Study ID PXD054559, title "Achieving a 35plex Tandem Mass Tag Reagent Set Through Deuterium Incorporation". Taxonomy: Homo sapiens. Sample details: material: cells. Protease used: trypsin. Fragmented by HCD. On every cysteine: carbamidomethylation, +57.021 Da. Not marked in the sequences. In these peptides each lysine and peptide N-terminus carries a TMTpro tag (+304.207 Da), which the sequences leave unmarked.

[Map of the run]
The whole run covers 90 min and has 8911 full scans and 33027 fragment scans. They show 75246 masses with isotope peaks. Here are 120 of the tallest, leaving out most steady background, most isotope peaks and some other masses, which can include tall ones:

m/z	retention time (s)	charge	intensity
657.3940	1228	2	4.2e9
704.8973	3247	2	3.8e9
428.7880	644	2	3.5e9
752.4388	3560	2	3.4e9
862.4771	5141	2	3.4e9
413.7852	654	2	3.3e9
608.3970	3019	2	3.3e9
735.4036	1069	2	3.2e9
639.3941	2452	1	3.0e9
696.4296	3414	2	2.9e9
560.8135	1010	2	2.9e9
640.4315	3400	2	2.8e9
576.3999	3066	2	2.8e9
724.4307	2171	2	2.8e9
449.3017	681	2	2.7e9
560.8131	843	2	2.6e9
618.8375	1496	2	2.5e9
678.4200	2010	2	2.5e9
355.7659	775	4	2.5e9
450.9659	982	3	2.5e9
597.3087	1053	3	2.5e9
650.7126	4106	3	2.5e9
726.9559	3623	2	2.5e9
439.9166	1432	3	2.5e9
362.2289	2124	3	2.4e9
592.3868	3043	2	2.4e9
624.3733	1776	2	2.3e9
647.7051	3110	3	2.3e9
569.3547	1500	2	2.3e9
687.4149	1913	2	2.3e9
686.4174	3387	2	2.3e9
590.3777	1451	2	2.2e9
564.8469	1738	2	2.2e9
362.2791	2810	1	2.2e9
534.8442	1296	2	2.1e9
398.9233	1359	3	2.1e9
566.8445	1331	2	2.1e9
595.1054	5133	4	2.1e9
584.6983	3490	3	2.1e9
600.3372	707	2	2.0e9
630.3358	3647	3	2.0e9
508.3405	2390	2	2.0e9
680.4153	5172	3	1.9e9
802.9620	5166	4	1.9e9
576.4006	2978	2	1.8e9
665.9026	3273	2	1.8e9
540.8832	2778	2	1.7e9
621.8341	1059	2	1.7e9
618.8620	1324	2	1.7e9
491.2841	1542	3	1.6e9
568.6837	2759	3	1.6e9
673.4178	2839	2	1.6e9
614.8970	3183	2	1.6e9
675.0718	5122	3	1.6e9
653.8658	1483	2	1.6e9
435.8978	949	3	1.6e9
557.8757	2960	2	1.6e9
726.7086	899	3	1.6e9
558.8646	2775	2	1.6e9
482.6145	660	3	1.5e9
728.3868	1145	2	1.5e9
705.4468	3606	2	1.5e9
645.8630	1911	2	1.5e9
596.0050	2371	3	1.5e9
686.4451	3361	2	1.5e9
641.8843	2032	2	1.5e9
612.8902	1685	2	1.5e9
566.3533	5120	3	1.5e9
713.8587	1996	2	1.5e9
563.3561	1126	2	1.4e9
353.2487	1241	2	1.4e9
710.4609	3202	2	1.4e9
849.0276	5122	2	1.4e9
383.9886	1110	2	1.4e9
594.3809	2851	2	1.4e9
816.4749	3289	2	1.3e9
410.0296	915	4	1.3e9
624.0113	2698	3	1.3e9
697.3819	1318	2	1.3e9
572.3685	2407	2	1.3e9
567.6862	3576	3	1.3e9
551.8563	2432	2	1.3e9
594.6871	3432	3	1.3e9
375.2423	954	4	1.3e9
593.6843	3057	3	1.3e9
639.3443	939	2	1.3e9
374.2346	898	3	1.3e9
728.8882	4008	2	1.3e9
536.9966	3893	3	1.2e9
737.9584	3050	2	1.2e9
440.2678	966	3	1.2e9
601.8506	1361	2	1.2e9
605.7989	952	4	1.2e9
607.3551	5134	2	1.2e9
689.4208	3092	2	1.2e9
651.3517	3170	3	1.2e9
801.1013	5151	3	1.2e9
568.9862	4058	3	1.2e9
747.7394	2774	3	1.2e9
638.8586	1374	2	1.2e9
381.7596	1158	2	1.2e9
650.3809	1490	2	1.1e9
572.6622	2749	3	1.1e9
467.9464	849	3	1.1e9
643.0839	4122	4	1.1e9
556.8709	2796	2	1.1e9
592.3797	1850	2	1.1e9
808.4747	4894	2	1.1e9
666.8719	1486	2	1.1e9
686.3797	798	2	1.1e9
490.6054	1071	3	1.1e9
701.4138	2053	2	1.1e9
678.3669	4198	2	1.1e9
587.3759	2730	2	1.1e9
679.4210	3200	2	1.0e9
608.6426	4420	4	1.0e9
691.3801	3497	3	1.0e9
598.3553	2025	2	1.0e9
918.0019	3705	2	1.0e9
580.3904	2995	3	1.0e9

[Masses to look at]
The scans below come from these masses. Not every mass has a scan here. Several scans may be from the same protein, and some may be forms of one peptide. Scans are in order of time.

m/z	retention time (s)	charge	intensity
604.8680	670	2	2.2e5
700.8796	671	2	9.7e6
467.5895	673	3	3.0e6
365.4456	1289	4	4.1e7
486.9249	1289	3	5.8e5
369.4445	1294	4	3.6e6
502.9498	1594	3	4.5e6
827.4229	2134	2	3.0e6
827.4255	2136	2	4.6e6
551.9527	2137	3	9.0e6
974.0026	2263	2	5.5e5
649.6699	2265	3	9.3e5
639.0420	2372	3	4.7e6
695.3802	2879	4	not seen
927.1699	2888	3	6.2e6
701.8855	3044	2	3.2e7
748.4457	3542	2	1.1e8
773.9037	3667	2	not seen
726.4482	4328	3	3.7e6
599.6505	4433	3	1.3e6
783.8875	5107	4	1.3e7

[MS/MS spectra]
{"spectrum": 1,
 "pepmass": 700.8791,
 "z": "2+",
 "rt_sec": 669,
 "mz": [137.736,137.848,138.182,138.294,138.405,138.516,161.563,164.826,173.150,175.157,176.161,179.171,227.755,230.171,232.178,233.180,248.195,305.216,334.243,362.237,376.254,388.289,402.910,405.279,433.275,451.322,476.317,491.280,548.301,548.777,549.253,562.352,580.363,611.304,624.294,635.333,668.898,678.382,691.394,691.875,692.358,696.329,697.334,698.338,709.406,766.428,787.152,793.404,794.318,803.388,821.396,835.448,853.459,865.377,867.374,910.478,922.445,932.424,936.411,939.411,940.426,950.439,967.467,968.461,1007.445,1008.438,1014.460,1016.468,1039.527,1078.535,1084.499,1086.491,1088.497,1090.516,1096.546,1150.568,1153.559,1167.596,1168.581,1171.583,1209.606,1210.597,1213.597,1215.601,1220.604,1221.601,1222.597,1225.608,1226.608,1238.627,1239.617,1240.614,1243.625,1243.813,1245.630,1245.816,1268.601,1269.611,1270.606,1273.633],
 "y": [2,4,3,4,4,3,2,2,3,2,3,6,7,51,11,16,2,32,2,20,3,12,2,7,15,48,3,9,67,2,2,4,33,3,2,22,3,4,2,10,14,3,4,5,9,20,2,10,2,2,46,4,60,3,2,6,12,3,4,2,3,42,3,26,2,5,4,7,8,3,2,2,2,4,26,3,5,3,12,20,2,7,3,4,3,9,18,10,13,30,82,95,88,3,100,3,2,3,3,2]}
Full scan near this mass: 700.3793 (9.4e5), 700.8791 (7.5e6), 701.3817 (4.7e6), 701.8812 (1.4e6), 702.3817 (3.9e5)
Proposed peptide: GADSGEEK
Confidence in the match: 99%
Matched peaks:
451.322: y_1
580.363: y_2
709.406: y_3
766.428: y_4
853.459: y_5
1039.527: y_7
362.237: b_1
433.275: b_2
548.301: b_3
635.333: b_4
692.358: b_5
821.396: b_6
950.439: b_7
562.352: y_2-H2O
691.394: y_3-H2O
835.448: y_5-H2O
803.388: b_6-H2O
932.424: b_7-H2O
334.243: a_1
405.279: a_2
793.404: a_6
922.445: a_7
691.875: precursor-H2O++
305.216: tag ion

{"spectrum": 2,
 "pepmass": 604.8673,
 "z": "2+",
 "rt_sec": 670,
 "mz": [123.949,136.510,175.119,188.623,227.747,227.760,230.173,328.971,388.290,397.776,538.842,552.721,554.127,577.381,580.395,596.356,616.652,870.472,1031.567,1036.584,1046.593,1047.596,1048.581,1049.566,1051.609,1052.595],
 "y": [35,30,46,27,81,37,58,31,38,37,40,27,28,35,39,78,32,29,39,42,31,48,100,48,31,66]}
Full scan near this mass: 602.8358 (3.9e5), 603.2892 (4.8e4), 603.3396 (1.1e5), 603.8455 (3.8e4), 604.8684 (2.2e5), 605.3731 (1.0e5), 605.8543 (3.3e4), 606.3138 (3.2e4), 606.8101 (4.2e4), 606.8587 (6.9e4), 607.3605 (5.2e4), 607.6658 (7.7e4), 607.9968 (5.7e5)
Proposed peptide: none found

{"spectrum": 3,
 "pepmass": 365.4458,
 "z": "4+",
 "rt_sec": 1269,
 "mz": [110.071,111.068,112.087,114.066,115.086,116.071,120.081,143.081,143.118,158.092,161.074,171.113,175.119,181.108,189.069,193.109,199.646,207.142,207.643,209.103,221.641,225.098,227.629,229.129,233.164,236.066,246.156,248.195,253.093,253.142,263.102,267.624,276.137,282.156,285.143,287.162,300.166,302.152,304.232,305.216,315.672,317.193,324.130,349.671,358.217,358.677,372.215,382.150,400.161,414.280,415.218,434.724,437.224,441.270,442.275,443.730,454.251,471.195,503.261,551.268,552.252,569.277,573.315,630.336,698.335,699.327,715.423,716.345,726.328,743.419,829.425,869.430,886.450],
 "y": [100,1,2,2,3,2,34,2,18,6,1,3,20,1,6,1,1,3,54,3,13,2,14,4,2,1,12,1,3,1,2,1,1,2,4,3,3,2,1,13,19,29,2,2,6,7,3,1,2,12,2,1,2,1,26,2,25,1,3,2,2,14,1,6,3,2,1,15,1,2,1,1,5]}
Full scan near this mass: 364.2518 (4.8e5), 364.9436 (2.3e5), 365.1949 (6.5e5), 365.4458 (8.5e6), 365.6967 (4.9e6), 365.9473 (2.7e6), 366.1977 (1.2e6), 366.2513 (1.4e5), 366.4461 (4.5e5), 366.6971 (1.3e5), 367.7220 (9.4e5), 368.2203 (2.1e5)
Proposed peptide: HMGLFDHAAR
Confidence in the match: 99%
Matched peaks:
175.119: y_1
246.156: y_2
317.193: y_3
454.251: y_4
227.629: y_4++
569.277: y_5
285.143: y_5++
716.345: y_6
358.677: y_6++
829.425: y_7
415.218: y_7++
886.450: y_8
443.730: y_8++
442.275: b_1
221.641: b_1++
573.315: b_2
287.162: b_2++
630.336: b_3
315.672: b_3++
743.419: b_4
372.215: b_4++
503.261: b_6++
158.092: y_1-NH3
229.129: y_2-NH3
300.166: y_3-NH3
437.224: y_4-NH3
551.268: y_5-H2O
552.252: y_5-NH3
276.137: y_5-H2O++
698.335: y_6-H2O
699.327: y_6-NH3
349.671: y_6-H2O++
869.430: y_8-NH3
434.724: y_8-H2O++
414.280: a_1
715.423: a_4
115.086: int. AA-CO
143.081: int. AA
143.118: int. GL-CO
161.074: int. MG-CO
171.113: int. GL
181.108: int. HA-CO
189.069: int. MG
209.103: int. HA
225.098: int. DH-CO
253.093: int. DH
263.102: int. FD
302.152: int. MGL
324.130: int. DHA
400.161: int. FDH
471.195: int. FDHA
110.071: imm. H
112.087: imm. R-NH3
120.081: imm. F
305.216: tag ion

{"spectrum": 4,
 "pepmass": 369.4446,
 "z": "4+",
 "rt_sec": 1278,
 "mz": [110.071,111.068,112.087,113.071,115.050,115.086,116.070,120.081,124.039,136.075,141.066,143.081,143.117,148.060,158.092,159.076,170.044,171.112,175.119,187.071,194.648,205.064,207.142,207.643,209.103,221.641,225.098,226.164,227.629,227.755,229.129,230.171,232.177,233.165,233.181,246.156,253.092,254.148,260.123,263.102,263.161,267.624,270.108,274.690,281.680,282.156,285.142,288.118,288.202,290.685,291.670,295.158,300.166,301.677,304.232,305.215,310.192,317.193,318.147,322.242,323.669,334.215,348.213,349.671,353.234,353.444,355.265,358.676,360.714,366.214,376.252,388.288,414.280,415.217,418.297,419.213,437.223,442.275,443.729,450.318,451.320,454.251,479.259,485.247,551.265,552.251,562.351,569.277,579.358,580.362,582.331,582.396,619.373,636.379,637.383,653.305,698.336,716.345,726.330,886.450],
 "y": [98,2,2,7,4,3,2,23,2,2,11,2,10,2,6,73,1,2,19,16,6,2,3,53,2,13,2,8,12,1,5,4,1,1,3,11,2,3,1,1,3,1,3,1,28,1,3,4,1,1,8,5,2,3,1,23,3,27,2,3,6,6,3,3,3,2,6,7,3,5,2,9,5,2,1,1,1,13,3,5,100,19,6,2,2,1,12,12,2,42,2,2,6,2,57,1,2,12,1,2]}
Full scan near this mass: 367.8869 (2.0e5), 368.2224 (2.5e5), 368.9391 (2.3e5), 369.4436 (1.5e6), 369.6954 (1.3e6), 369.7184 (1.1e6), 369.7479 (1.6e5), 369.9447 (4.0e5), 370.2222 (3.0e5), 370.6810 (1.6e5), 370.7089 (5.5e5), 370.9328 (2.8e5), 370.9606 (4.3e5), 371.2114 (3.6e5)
Relative to scan 3, this peptide measures about 16.00 Da heavier. The peaks in common include scan 3's y_4++, y_5, y_5++, y_6, y_6++, y_7++, y_8 and y_8++. Shifted by that mass, divided by the ion's charge: scan 3's b_2++ to 295.158, b_3++ to 323.669.
Proposed peptide: HM(+15.99)GLFDHAAR
Confidence in the match: 99%
Matched peaks:
175.119: y_1
246.156: y_2
317.193: y_3
454.251: y_4
227.629: y_4++
569.277: y_5
285.142: y_5++
716.345: y_6
358.676: y_6++
415.217: y_7++
886.450: y_8
443.729: y_8++
442.275: b_1
221.641: b_1++
295.158: b_2++
323.669: b_3++
158.092: y_1-NH3
229.129: y_2-NH3
300.166: y_3-NH3
437.223: y_4-NH3
551.265: y_5-H2O
552.251: y_5-NH3
698.336: y_6-H2O
349.671: y_6-H2O++
582.331: b_3-CH4SO
414.280: a_1
353.444: precursor-CH4SO++++
318.147: int. M(+15.99)GL
110.071: imm. H
112.087: imm. R-NH3
120.081: imm. F
305.215: tag ion

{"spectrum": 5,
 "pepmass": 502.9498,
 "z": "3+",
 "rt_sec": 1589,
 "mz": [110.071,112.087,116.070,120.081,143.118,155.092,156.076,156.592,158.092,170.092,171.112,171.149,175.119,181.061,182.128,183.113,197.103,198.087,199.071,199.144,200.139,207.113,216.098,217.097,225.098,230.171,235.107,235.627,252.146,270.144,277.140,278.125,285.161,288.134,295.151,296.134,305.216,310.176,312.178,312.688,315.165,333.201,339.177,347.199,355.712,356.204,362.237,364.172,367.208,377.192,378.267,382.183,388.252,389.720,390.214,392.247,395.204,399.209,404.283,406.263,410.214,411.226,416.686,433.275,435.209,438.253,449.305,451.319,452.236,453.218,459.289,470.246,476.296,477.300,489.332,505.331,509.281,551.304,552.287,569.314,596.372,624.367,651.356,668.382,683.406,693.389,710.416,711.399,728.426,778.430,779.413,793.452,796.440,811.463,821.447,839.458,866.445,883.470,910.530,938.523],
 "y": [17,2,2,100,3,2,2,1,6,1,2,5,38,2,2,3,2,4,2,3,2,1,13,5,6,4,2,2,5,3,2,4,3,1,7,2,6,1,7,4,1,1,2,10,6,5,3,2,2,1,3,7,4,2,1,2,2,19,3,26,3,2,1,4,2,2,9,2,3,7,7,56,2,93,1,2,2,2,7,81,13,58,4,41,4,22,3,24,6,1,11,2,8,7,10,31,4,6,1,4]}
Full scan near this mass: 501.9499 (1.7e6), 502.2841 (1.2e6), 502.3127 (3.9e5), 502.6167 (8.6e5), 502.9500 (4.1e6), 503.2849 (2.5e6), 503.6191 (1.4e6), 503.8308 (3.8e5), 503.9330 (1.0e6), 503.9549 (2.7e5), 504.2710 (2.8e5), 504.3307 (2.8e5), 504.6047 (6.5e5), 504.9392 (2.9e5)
Proposed peptide: TAFSQVVASHR
Confidence in the match: 99%
Matched peaks:
175.119: y_1
312.178: y_2
156.592: y_2++
399.209: y_3
470.246: y_4
235.627: y_4++
569.314: y_5
285.161: y_5++
668.382: y_6
796.440: y_7
883.470: y_8
406.263: b_1
477.300: b_2
624.367: b_3
711.399: b_4
839.458: b_5
938.523: b_6
158.092: y_1-NH3
295.151: y_2-NH3
382.183: y_3-NH3
452.236: y_4-H2O
453.218: y_4-NH3
552.287: y_5-NH3
651.356: y_6-NH3
778.430: y_7-H2O
779.413: y_7-NH3
389.720: y_7-H2O++
390.214: y_7-NH3++
866.445: y_8-NH3
459.289: b_2-H2O
693.389: b_4-H2O
821.447: b_5-H2O
378.267: a_1
449.305: a_2
596.372: a_3
683.406: a_4
811.463: a_5
910.530: a_6
143.118: int. VA-CO
171.112: int. VA
171.149: int. VV-CO
197.103: int. SH-CO
198.087: int. SQ-H2O
199.144: int. VV
207.113: int. FS-CO
216.098: int. SQ
217.097: int. FS-H2O
225.098: int. SH
235.107: int. FS
278.125: int. ASH-H2O
296.134: int. ASH
315.165: int. SQV
395.204: int. VASH
110.071: imm. H
112.087: imm. R-NH3
120.081: imm. F
305.216: tag ion

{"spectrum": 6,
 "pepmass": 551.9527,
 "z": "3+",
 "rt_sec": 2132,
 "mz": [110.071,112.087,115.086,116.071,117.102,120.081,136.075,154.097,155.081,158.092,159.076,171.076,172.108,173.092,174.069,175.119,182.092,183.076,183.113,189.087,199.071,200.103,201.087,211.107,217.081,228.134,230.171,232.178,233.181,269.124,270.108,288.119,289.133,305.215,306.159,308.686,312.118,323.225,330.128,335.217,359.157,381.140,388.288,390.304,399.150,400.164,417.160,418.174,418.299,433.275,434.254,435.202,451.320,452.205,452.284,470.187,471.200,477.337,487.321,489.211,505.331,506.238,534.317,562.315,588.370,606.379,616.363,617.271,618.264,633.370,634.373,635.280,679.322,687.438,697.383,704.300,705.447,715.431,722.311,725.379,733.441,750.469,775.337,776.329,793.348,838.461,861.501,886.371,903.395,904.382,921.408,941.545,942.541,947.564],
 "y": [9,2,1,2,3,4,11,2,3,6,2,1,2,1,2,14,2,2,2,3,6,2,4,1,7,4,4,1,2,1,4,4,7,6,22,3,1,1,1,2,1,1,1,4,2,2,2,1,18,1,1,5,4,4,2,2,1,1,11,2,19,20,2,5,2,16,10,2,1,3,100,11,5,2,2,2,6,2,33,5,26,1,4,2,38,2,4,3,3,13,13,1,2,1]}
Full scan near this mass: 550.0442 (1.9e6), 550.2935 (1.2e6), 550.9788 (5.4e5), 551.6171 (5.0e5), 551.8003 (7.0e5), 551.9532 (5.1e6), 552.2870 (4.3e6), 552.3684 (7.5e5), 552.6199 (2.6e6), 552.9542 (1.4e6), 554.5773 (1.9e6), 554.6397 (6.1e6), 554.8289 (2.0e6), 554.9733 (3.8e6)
Proposed peptide: LSEVQASEAEMR
Confidence in the match: 99%
Matched peaks:
175.119: y_1
306.159: y_2
435.202: y_3
506.238: y_4
635.280: y_5
722.311: y_6
793.348: y_7
921.408: y_8
418.299: b_1
505.331: b_2
634.373: b_3
733.441: b_4
861.501: b_5
158.092: y_1-NH3
289.133: y_2-NH3
418.174: y_3-NH3
489.211: y_4-NH3
617.271: y_5-H2O
704.300: y_6-H2O
775.337: y_7-H2O
776.329: y_7-NH3
903.395: y_8-H2O
904.382: y_8-NH3
452.205: y_8-H2O++
487.321: b_2-H2O
616.363: b_3-H2O
715.431: b_4-H2O
390.304: a_1
477.337: a_2
606.379: a_3
705.447: a_4
159.076: int. AS
172.108: int. QA-CO
173.092: int. EA-CO
183.076: int. EA-H2O
189.087: int. SE-CO
199.071: int. SE-H2O
200.103: int. QA
201.087: int. EA
217.081: int. SE
228.134: int. VQ
270.108: int. ASE-H2O
288.119: int. ASE
312.118: int. EAE-H2O
330.128: int. EAE
359.157: int. ASEA
417.160: int. SEAE
112.087: imm. R-NH3
305.215: tag ion

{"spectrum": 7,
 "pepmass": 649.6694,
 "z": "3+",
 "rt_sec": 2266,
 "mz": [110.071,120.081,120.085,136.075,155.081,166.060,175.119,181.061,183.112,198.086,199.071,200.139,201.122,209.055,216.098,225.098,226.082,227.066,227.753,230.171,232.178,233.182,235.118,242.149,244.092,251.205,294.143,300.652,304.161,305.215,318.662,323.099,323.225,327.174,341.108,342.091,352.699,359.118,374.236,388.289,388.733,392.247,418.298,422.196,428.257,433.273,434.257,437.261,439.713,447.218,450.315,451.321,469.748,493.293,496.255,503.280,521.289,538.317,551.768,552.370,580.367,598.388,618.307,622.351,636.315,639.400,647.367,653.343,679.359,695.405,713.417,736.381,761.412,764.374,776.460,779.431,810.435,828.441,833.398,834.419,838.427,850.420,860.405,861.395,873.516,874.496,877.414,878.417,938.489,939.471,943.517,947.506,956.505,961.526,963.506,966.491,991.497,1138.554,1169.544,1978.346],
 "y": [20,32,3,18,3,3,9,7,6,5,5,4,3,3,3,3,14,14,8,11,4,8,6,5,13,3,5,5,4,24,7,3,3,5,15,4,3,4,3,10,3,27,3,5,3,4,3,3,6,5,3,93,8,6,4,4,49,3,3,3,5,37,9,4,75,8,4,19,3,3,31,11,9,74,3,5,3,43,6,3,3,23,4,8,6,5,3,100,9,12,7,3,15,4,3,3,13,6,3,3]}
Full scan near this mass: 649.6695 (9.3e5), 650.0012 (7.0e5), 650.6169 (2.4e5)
Proposed peptide: SEDQNIQDDFK
Confidence in the match: 99%
Matched peaks:
451.321: y_1
598.388: y_2
713.417: y_3
828.441: y_4
956.505: y_5
392.247: b_1
521.289: b_2
636.315: b_3
764.374: b_4
878.417: b_5
991.497: b_6
695.405: y_3-H2O
810.435: y_4-H2O
938.489: y_5-H2O
939.471: y_5-NH3
469.748: y_5-H2O++
503.280: b_2-H2O
618.307: b_3-H2O
860.405: b_5-H2O
861.395: b_5-NH3
493.293: a_2
736.381: a_4
850.420: a_5
963.506: a_6
216.098: int. DQ-CO
242.149: int. IQ
244.092: int. DQ
359.118: int. QDD
120.081: imm. F
305.215: tag ion

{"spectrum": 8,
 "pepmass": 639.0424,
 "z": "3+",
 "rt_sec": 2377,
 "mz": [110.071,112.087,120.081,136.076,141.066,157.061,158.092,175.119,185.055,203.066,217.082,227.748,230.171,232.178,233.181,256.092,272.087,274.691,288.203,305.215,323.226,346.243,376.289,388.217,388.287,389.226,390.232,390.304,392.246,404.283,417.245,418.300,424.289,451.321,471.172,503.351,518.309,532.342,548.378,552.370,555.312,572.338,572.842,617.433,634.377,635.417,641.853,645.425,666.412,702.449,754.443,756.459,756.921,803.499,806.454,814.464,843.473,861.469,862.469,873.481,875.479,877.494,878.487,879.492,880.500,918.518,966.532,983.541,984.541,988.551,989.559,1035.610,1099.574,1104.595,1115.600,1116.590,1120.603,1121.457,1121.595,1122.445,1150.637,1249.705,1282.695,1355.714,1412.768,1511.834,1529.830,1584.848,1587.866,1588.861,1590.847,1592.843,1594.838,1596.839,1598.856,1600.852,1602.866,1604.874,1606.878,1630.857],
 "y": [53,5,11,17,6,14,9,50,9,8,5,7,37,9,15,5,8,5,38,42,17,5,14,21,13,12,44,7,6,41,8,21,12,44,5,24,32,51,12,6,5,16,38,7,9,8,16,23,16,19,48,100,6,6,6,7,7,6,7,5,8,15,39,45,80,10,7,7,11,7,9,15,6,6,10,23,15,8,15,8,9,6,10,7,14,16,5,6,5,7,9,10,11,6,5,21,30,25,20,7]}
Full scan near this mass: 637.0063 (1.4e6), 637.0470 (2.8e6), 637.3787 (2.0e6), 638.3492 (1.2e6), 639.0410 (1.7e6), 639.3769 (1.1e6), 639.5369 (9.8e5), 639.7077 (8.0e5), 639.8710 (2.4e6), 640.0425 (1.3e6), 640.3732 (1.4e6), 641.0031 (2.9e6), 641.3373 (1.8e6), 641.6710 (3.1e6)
Proposed peptide: VVYVDGKEEIR
Confidence in the match: 99%
Matched peaks:
175.119: y_1
288.203: y_2
417.245: y_3
1035.610: y_6
518.309: y_6++
1150.637: y_7
1249.705: y_8
1412.768: y_9
1511.834: y_10
404.283: b_1
503.351: b_2
666.412: b_3
880.500: b_5
814.464: b_9++
158.092: y_1-NH3
376.289: a_1
112.087: imm. R-NH3
136.076: imm. Y
305.215: tag ion

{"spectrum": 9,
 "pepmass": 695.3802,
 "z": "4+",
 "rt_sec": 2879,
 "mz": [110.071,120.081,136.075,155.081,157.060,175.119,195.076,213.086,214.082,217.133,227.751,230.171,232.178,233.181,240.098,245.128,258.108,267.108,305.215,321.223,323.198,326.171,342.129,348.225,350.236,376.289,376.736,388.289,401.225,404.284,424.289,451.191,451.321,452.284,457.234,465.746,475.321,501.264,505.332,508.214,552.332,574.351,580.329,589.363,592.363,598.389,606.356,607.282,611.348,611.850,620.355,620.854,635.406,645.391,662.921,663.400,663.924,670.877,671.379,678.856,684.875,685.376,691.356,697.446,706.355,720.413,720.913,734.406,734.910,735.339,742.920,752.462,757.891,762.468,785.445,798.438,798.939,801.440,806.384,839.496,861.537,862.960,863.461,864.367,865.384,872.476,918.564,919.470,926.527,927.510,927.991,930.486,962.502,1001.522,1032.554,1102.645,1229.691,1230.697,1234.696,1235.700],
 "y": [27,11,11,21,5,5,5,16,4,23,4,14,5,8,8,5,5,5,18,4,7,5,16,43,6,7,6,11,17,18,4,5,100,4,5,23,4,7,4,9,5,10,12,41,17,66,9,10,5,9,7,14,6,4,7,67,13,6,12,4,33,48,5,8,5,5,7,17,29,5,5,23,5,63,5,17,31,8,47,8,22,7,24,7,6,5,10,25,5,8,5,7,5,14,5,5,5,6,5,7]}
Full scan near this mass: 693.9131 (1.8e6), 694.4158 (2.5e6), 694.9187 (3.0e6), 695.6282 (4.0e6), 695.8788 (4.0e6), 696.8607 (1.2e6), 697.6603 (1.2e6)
Proposed peptide: VTSAVVGPSHEVQEQSSGPFK
Confidence in the match: 99%
Matched peaks:
451.321: y_1
598.389: y_2
348.225: y_3++
752.462: y_4
376.736: y_4++
839.496: y_5
926.527: y_6
404.284: b_1
505.332: b_2
592.363: b_3
663.400: b_4
762.468: b_5
861.537: b_6
918.564: b_7
1102.645: b_9
620.355: b_10++
684.875: b_11++
734.406: b_12++
798.438: b_13++
862.960: b_14++
574.351: b_3-H2O
645.391: b_4-H2O
611.348: b_10-H2O++
376.289: a_1
635.406: a_4
155.081: int. GP
217.133: int. PF-CO
240.098: int. QE-H2O
245.128: int. PF
258.108: int. QE
267.108: int. HE
451.191: int. PSHE
110.071: imm. H
120.081: imm. F
305.215: tag ion
685.376: b_11++ isotope
734.910: b_12++ isotope
798.939: b_13++ isotope

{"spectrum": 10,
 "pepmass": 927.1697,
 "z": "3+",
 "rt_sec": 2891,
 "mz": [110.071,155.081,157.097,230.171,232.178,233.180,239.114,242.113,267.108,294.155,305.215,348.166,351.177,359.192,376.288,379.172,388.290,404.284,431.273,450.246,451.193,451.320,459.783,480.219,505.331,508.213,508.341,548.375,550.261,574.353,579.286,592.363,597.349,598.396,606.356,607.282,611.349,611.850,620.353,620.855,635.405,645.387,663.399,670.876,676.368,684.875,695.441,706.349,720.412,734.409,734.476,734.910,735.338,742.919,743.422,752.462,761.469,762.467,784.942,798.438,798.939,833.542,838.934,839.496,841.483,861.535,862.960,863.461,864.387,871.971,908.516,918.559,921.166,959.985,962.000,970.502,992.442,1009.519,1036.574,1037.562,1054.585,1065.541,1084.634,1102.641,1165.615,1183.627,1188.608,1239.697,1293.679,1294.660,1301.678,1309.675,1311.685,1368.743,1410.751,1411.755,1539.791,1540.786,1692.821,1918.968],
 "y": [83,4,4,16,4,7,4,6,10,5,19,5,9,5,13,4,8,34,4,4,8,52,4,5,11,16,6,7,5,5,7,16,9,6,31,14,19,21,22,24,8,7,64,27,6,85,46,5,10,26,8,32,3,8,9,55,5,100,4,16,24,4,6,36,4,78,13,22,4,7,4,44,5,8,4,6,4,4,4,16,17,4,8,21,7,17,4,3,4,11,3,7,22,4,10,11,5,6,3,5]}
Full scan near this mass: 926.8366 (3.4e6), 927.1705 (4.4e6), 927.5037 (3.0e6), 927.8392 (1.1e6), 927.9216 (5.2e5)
Proposed peptide: VTSAVVGPSHEVQEQSSGPFK picked at isotope +1
Confidence in the match: 99%
Matched peaks:
451.320: y_1
695.441: y_3
752.462: y_4
839.496: y_5
1054.585: y_7
1183.627: y_8
1311.685: y_9
1410.751: y_10
1539.791: y_11
838.934: y_12++
404.284: b_1
505.331: b_2
592.363: b_3
663.399: b_4
762.467: b_5
861.535: b_6
918.559: b_7
1102.641: b_9
1239.697: b_10
620.353: b_10++
1368.743: b_11
684.875: b_11++
734.409: b_12++
798.438: b_13++
862.960: b_14++
970.502: b_16++
908.516: y_6-H2O
1036.574: y_7-H2O
1037.562: y_7-NH3
1165.615: y_8-H2O
1293.679: y_9-H2O
1294.660: y_9-NH3
574.353: b_3-H2O
645.387: b_4-H2O
1084.634: b_9-H2O
611.349: b_10-H2O++
962.000: b_16-NH3++
376.288: a_1
635.405: a_4
734.476: a_5
833.542: a_6
921.166: precursor-NH3+++
155.081: int. GP
157.097: int. VG
239.114: int. HE-CO
242.113: int. GPS
267.108: int. HE
359.192: int. TSAV
379.172: int. GPSH
451.193: int. PSHE
550.261: int. PSHEV
110.071: imm. H
305.215: tag ion
611.850: b_10-H2O++ isotope
620.855: b_10++ isotope
734.910: b_12++ isotope
798.939: b_13++ isotope
863.461: b_14++ isotope
1411.755: y_10 isotope
1540.786: y_11 isotope

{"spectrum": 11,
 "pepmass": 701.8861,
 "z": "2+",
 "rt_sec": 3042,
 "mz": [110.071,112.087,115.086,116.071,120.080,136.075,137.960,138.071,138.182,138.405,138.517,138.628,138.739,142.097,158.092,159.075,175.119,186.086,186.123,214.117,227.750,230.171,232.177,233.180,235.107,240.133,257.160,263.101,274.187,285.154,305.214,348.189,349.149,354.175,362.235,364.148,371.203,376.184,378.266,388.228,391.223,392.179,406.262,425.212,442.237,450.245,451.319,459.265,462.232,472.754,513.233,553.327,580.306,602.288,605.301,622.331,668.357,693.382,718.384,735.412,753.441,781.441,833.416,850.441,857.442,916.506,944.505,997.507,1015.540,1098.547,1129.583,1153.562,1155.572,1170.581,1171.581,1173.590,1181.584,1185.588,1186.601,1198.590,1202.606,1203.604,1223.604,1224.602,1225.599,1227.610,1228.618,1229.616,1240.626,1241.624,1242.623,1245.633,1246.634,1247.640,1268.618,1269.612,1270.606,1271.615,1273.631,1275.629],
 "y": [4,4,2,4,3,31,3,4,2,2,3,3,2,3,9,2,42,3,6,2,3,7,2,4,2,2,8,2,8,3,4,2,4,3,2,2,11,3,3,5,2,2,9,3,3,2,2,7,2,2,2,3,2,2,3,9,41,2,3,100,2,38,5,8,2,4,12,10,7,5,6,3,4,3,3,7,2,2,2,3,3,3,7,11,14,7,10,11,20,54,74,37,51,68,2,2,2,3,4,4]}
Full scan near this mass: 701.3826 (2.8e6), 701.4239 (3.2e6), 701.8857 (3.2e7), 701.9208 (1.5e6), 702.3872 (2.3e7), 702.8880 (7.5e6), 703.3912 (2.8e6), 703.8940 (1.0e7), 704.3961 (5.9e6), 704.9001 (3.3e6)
Proposed peptide: TFDLYANVR
Confidence in the match: 99%
Matched peaks:
175.119: y_1
274.187: y_2
388.228: y_3
459.265: y_4
622.331: y_5
735.412: y_6
850.441: y_7
997.507: y_8
406.262: b_1
553.327: b_2
668.357: b_3
781.441: b_4
944.505: b_5
1015.540: b_6
1129.583: b_7
158.092: y_1-NH3
257.160: y_2-NH3
371.203: y_3-NH3
442.237: y_4-NH3
605.301: y_5-NH3
718.384: y_6-NH3
833.416: y_7-NH3
378.266: a_1
753.441: a_4
916.506: a_5
186.086: int. AN
186.123: int. NV-CO
214.117: int. NV
235.107: int. YA
263.101: int. FD
285.154: int. ANV
348.189: int. LYA
349.149: int. YAN
376.184: int. FDL
392.179: int. DLY
462.232: int. LYAN
112.087: imm. R-NH3
120.080: imm. F
136.075: imm. Y
305.214: tag ion

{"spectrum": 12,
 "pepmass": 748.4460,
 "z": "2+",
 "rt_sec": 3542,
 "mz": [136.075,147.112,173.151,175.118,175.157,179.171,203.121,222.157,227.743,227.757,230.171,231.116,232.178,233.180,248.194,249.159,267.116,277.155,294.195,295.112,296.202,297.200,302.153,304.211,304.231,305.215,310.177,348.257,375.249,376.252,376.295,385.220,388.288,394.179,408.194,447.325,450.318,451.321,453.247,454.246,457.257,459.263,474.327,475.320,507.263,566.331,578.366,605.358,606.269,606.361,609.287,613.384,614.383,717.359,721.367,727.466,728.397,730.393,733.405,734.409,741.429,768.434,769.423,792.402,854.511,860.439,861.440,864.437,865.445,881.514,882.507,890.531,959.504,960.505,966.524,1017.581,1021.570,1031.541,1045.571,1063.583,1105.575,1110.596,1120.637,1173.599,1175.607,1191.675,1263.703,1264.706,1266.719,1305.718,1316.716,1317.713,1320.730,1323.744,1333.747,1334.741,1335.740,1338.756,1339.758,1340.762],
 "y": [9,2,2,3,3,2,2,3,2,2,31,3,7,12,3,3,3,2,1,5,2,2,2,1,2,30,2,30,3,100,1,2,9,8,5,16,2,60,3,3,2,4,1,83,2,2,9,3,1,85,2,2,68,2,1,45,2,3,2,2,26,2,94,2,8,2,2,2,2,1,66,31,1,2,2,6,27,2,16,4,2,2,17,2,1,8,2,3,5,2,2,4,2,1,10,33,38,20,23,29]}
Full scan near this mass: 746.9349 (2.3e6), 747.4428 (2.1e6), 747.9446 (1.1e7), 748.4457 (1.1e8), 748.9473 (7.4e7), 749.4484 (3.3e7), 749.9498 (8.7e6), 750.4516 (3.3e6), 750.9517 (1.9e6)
Proposed peptide: AVMYLYK
Confidence in the match: 99%
Matched peaks:
451.321: y_1
614.383: y_2
727.466: y_3
890.531: y_4
1021.570: y_5
1120.637: y_6
376.252: b_1
475.320: b_2
606.361: b_3
769.423: b_4
882.507: b_5
1045.571: b_6
348.257: a_1
447.325: a_2
578.366: a_3
741.429: a_4
854.511: a_5
1017.581: a_6
203.121: int. VM-CO
231.116: int. VM
249.159: int. YL-CO
267.116: int. MY-CO
277.155: int. YL
295.112: int. MY
394.179: int. VMY
408.194: int. MYL
507.263: int. VMYL
136.075: imm. Y
305.215: tag ion

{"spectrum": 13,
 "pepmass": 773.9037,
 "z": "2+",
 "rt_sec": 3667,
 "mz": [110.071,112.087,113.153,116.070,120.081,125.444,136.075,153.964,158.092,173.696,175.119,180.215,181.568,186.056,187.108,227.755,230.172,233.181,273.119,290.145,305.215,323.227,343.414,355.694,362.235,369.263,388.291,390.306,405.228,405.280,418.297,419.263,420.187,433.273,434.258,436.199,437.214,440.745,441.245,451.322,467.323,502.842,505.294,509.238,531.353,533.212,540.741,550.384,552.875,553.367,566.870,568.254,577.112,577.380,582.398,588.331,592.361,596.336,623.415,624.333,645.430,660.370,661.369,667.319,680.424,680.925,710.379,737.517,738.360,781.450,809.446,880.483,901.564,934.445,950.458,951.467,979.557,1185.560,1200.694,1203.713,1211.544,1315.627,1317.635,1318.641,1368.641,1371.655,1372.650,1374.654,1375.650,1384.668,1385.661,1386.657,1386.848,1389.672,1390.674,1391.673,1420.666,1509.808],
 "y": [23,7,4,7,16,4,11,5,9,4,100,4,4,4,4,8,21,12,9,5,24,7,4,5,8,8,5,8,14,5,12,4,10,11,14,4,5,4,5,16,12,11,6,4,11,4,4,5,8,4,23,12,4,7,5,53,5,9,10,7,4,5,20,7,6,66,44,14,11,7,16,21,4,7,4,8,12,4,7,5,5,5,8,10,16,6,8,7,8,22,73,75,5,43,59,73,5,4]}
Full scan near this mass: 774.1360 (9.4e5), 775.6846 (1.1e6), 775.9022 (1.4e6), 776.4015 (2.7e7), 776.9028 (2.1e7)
Proposed peptide: GAYNVAVMFDR
Confidence in the match: 99%
Matched peaks:
175.119: y_1
290.145: y_2
437.214: y_3
568.254: y_4
667.319: y_5
738.360: y_6
951.467: y_8
1185.560: y_10
362.235: b_1
433.273: b_2
596.336: b_3
710.379: b_4
809.446: b_5
880.483: b_6
979.557: b_7
158.092: y_1-NH3
273.119: y_2-NH3
420.187: y_3-NH3
934.445: y_8-NH3
405.280: a_2
781.450: a_5
112.087: imm. R-NH3
120.081: imm. F
136.075: imm. Y
305.215: tag ion

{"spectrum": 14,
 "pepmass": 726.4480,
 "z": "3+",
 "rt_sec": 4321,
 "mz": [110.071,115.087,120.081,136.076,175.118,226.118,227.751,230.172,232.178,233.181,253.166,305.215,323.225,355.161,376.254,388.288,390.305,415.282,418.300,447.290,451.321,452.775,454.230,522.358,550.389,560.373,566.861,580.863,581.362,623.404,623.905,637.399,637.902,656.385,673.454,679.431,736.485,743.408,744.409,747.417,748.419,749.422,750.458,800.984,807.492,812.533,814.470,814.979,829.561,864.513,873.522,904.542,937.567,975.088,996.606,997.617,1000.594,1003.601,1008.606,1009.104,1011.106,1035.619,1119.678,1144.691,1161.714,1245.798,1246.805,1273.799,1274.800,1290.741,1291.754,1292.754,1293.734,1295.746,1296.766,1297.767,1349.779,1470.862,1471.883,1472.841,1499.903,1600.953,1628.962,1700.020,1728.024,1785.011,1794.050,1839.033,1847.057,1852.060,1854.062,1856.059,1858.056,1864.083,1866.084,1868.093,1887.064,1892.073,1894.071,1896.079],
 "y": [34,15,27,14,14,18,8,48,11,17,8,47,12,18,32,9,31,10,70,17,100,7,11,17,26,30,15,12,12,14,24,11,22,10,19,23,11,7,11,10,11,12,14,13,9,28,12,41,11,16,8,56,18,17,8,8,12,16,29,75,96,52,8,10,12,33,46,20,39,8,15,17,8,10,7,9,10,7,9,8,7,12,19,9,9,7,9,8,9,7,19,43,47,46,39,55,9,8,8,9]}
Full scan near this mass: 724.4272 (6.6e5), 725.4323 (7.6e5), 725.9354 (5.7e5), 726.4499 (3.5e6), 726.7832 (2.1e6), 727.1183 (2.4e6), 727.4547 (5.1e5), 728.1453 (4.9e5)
Proposed peptide: AALLRPSFIPQEVK
Confidence in the match: 99%
Matched peaks:
451.321: y_1
550.389: y_2
679.431: y_3
807.492: y_4
904.542: y_5
452.775: y_5++
376.254: b_1
447.290: b_2
560.373: b_3
673.454: b_4
829.561: b_5
415.282: b_5++
580.863: b_8++
1273.799: b_9
637.399: b_9++
814.470: b_12++
1000.594: y_6-NH3
1600.953: y_11-NH3
812.533: b_5-NH3
996.606: b_7-NH3
1245.798: a_9
355.161: int. PQE
454.230: int. PQEV
120.081: imm. F
305.215: tag ion
581.362: b_8++ isotope
997.617: b_7-NH3 isotope
1246.805: a_9 isotope

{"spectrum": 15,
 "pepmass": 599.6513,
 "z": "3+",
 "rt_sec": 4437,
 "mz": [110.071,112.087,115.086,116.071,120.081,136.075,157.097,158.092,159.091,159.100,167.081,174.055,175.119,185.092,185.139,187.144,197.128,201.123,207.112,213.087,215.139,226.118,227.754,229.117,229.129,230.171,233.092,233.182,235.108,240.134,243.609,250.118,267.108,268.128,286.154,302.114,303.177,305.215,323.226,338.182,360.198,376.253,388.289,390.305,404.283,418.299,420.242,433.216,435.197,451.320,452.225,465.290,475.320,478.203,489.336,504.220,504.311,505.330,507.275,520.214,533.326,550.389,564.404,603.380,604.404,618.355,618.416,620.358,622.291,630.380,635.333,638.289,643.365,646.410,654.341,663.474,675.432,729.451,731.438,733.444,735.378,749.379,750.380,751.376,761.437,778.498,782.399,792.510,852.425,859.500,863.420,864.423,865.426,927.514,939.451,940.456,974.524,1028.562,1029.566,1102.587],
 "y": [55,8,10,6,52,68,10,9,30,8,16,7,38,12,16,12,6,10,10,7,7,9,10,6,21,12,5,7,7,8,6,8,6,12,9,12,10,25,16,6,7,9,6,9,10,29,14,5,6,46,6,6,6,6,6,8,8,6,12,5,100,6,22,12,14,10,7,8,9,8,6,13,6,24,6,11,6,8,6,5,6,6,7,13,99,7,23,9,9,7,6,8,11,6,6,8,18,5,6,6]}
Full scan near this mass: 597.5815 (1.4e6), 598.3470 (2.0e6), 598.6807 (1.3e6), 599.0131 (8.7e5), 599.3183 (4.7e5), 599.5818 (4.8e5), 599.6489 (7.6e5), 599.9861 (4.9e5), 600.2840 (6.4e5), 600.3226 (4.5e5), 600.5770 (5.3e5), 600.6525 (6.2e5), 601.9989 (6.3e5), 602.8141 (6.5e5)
Proposed peptide: unknown

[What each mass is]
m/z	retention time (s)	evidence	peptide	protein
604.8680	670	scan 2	unlabelled	-
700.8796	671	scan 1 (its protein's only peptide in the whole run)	GADSGEEK	PBDC1 (rests on one peptide)
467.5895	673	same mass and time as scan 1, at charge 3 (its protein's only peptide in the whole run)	GADSGEEK	PBDC1 (rests on one peptide)
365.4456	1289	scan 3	HMGLFDHAAR	IDH3A
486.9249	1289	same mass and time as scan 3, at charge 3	HMGLFDHAAR	IDH3A
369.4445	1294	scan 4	HM(+15.99)GLFDHAAR	IDH3A
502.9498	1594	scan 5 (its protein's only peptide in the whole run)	TAFSQVVASHR	MAGED4 (rests on one peptide)
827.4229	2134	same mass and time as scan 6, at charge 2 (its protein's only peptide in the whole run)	LSEVQASEAEMR	DHX37 (rests on one peptide)
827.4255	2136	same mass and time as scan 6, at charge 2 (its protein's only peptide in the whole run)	LSEVQASEAEMR	DHX37 (rests on one peptide)
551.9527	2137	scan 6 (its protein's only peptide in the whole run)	LSEVQASEAEMR	DHX37 (rests on one peptide)
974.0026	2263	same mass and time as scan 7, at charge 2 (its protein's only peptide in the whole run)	SEDQNIQDDFK	ZNF670 (rests on one peptide)
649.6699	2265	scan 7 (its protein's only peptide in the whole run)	SEDQNIQDDFK	ZNF670 (rests on one peptide)
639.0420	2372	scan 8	VVYVDGKEEIR	FAIM
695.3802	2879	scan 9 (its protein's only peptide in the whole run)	VTSAVVGPSHEVQEQSSGPFK	QSER1 (rests on one peptide)
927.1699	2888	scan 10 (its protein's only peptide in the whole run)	VTSAVVGPSHEVQEQSSGPFK picked at isotope +1	QSER1 (rests on one peptide)
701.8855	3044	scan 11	TFDLYANVR	IDH3A
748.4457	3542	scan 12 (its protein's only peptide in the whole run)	AVMYLYK	IWS1 (rests on one peptide)
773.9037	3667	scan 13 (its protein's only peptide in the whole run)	GAYNVAVMFDR	ZSWIM8 (rests on one peptide)
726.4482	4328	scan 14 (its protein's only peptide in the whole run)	AALLRPSFIPQEVK	ATXN1L (rests on one peptide)
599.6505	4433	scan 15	unlabelled	-
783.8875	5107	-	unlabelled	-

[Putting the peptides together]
- Scans 3, 4 and 11: 2 peptides of Isocitrate dehydrogenase [NAD] subunit alpha, mitochondrial (IDH3A, P50213). These scans cover residues 117-125 and 317-326 of its 366 residues.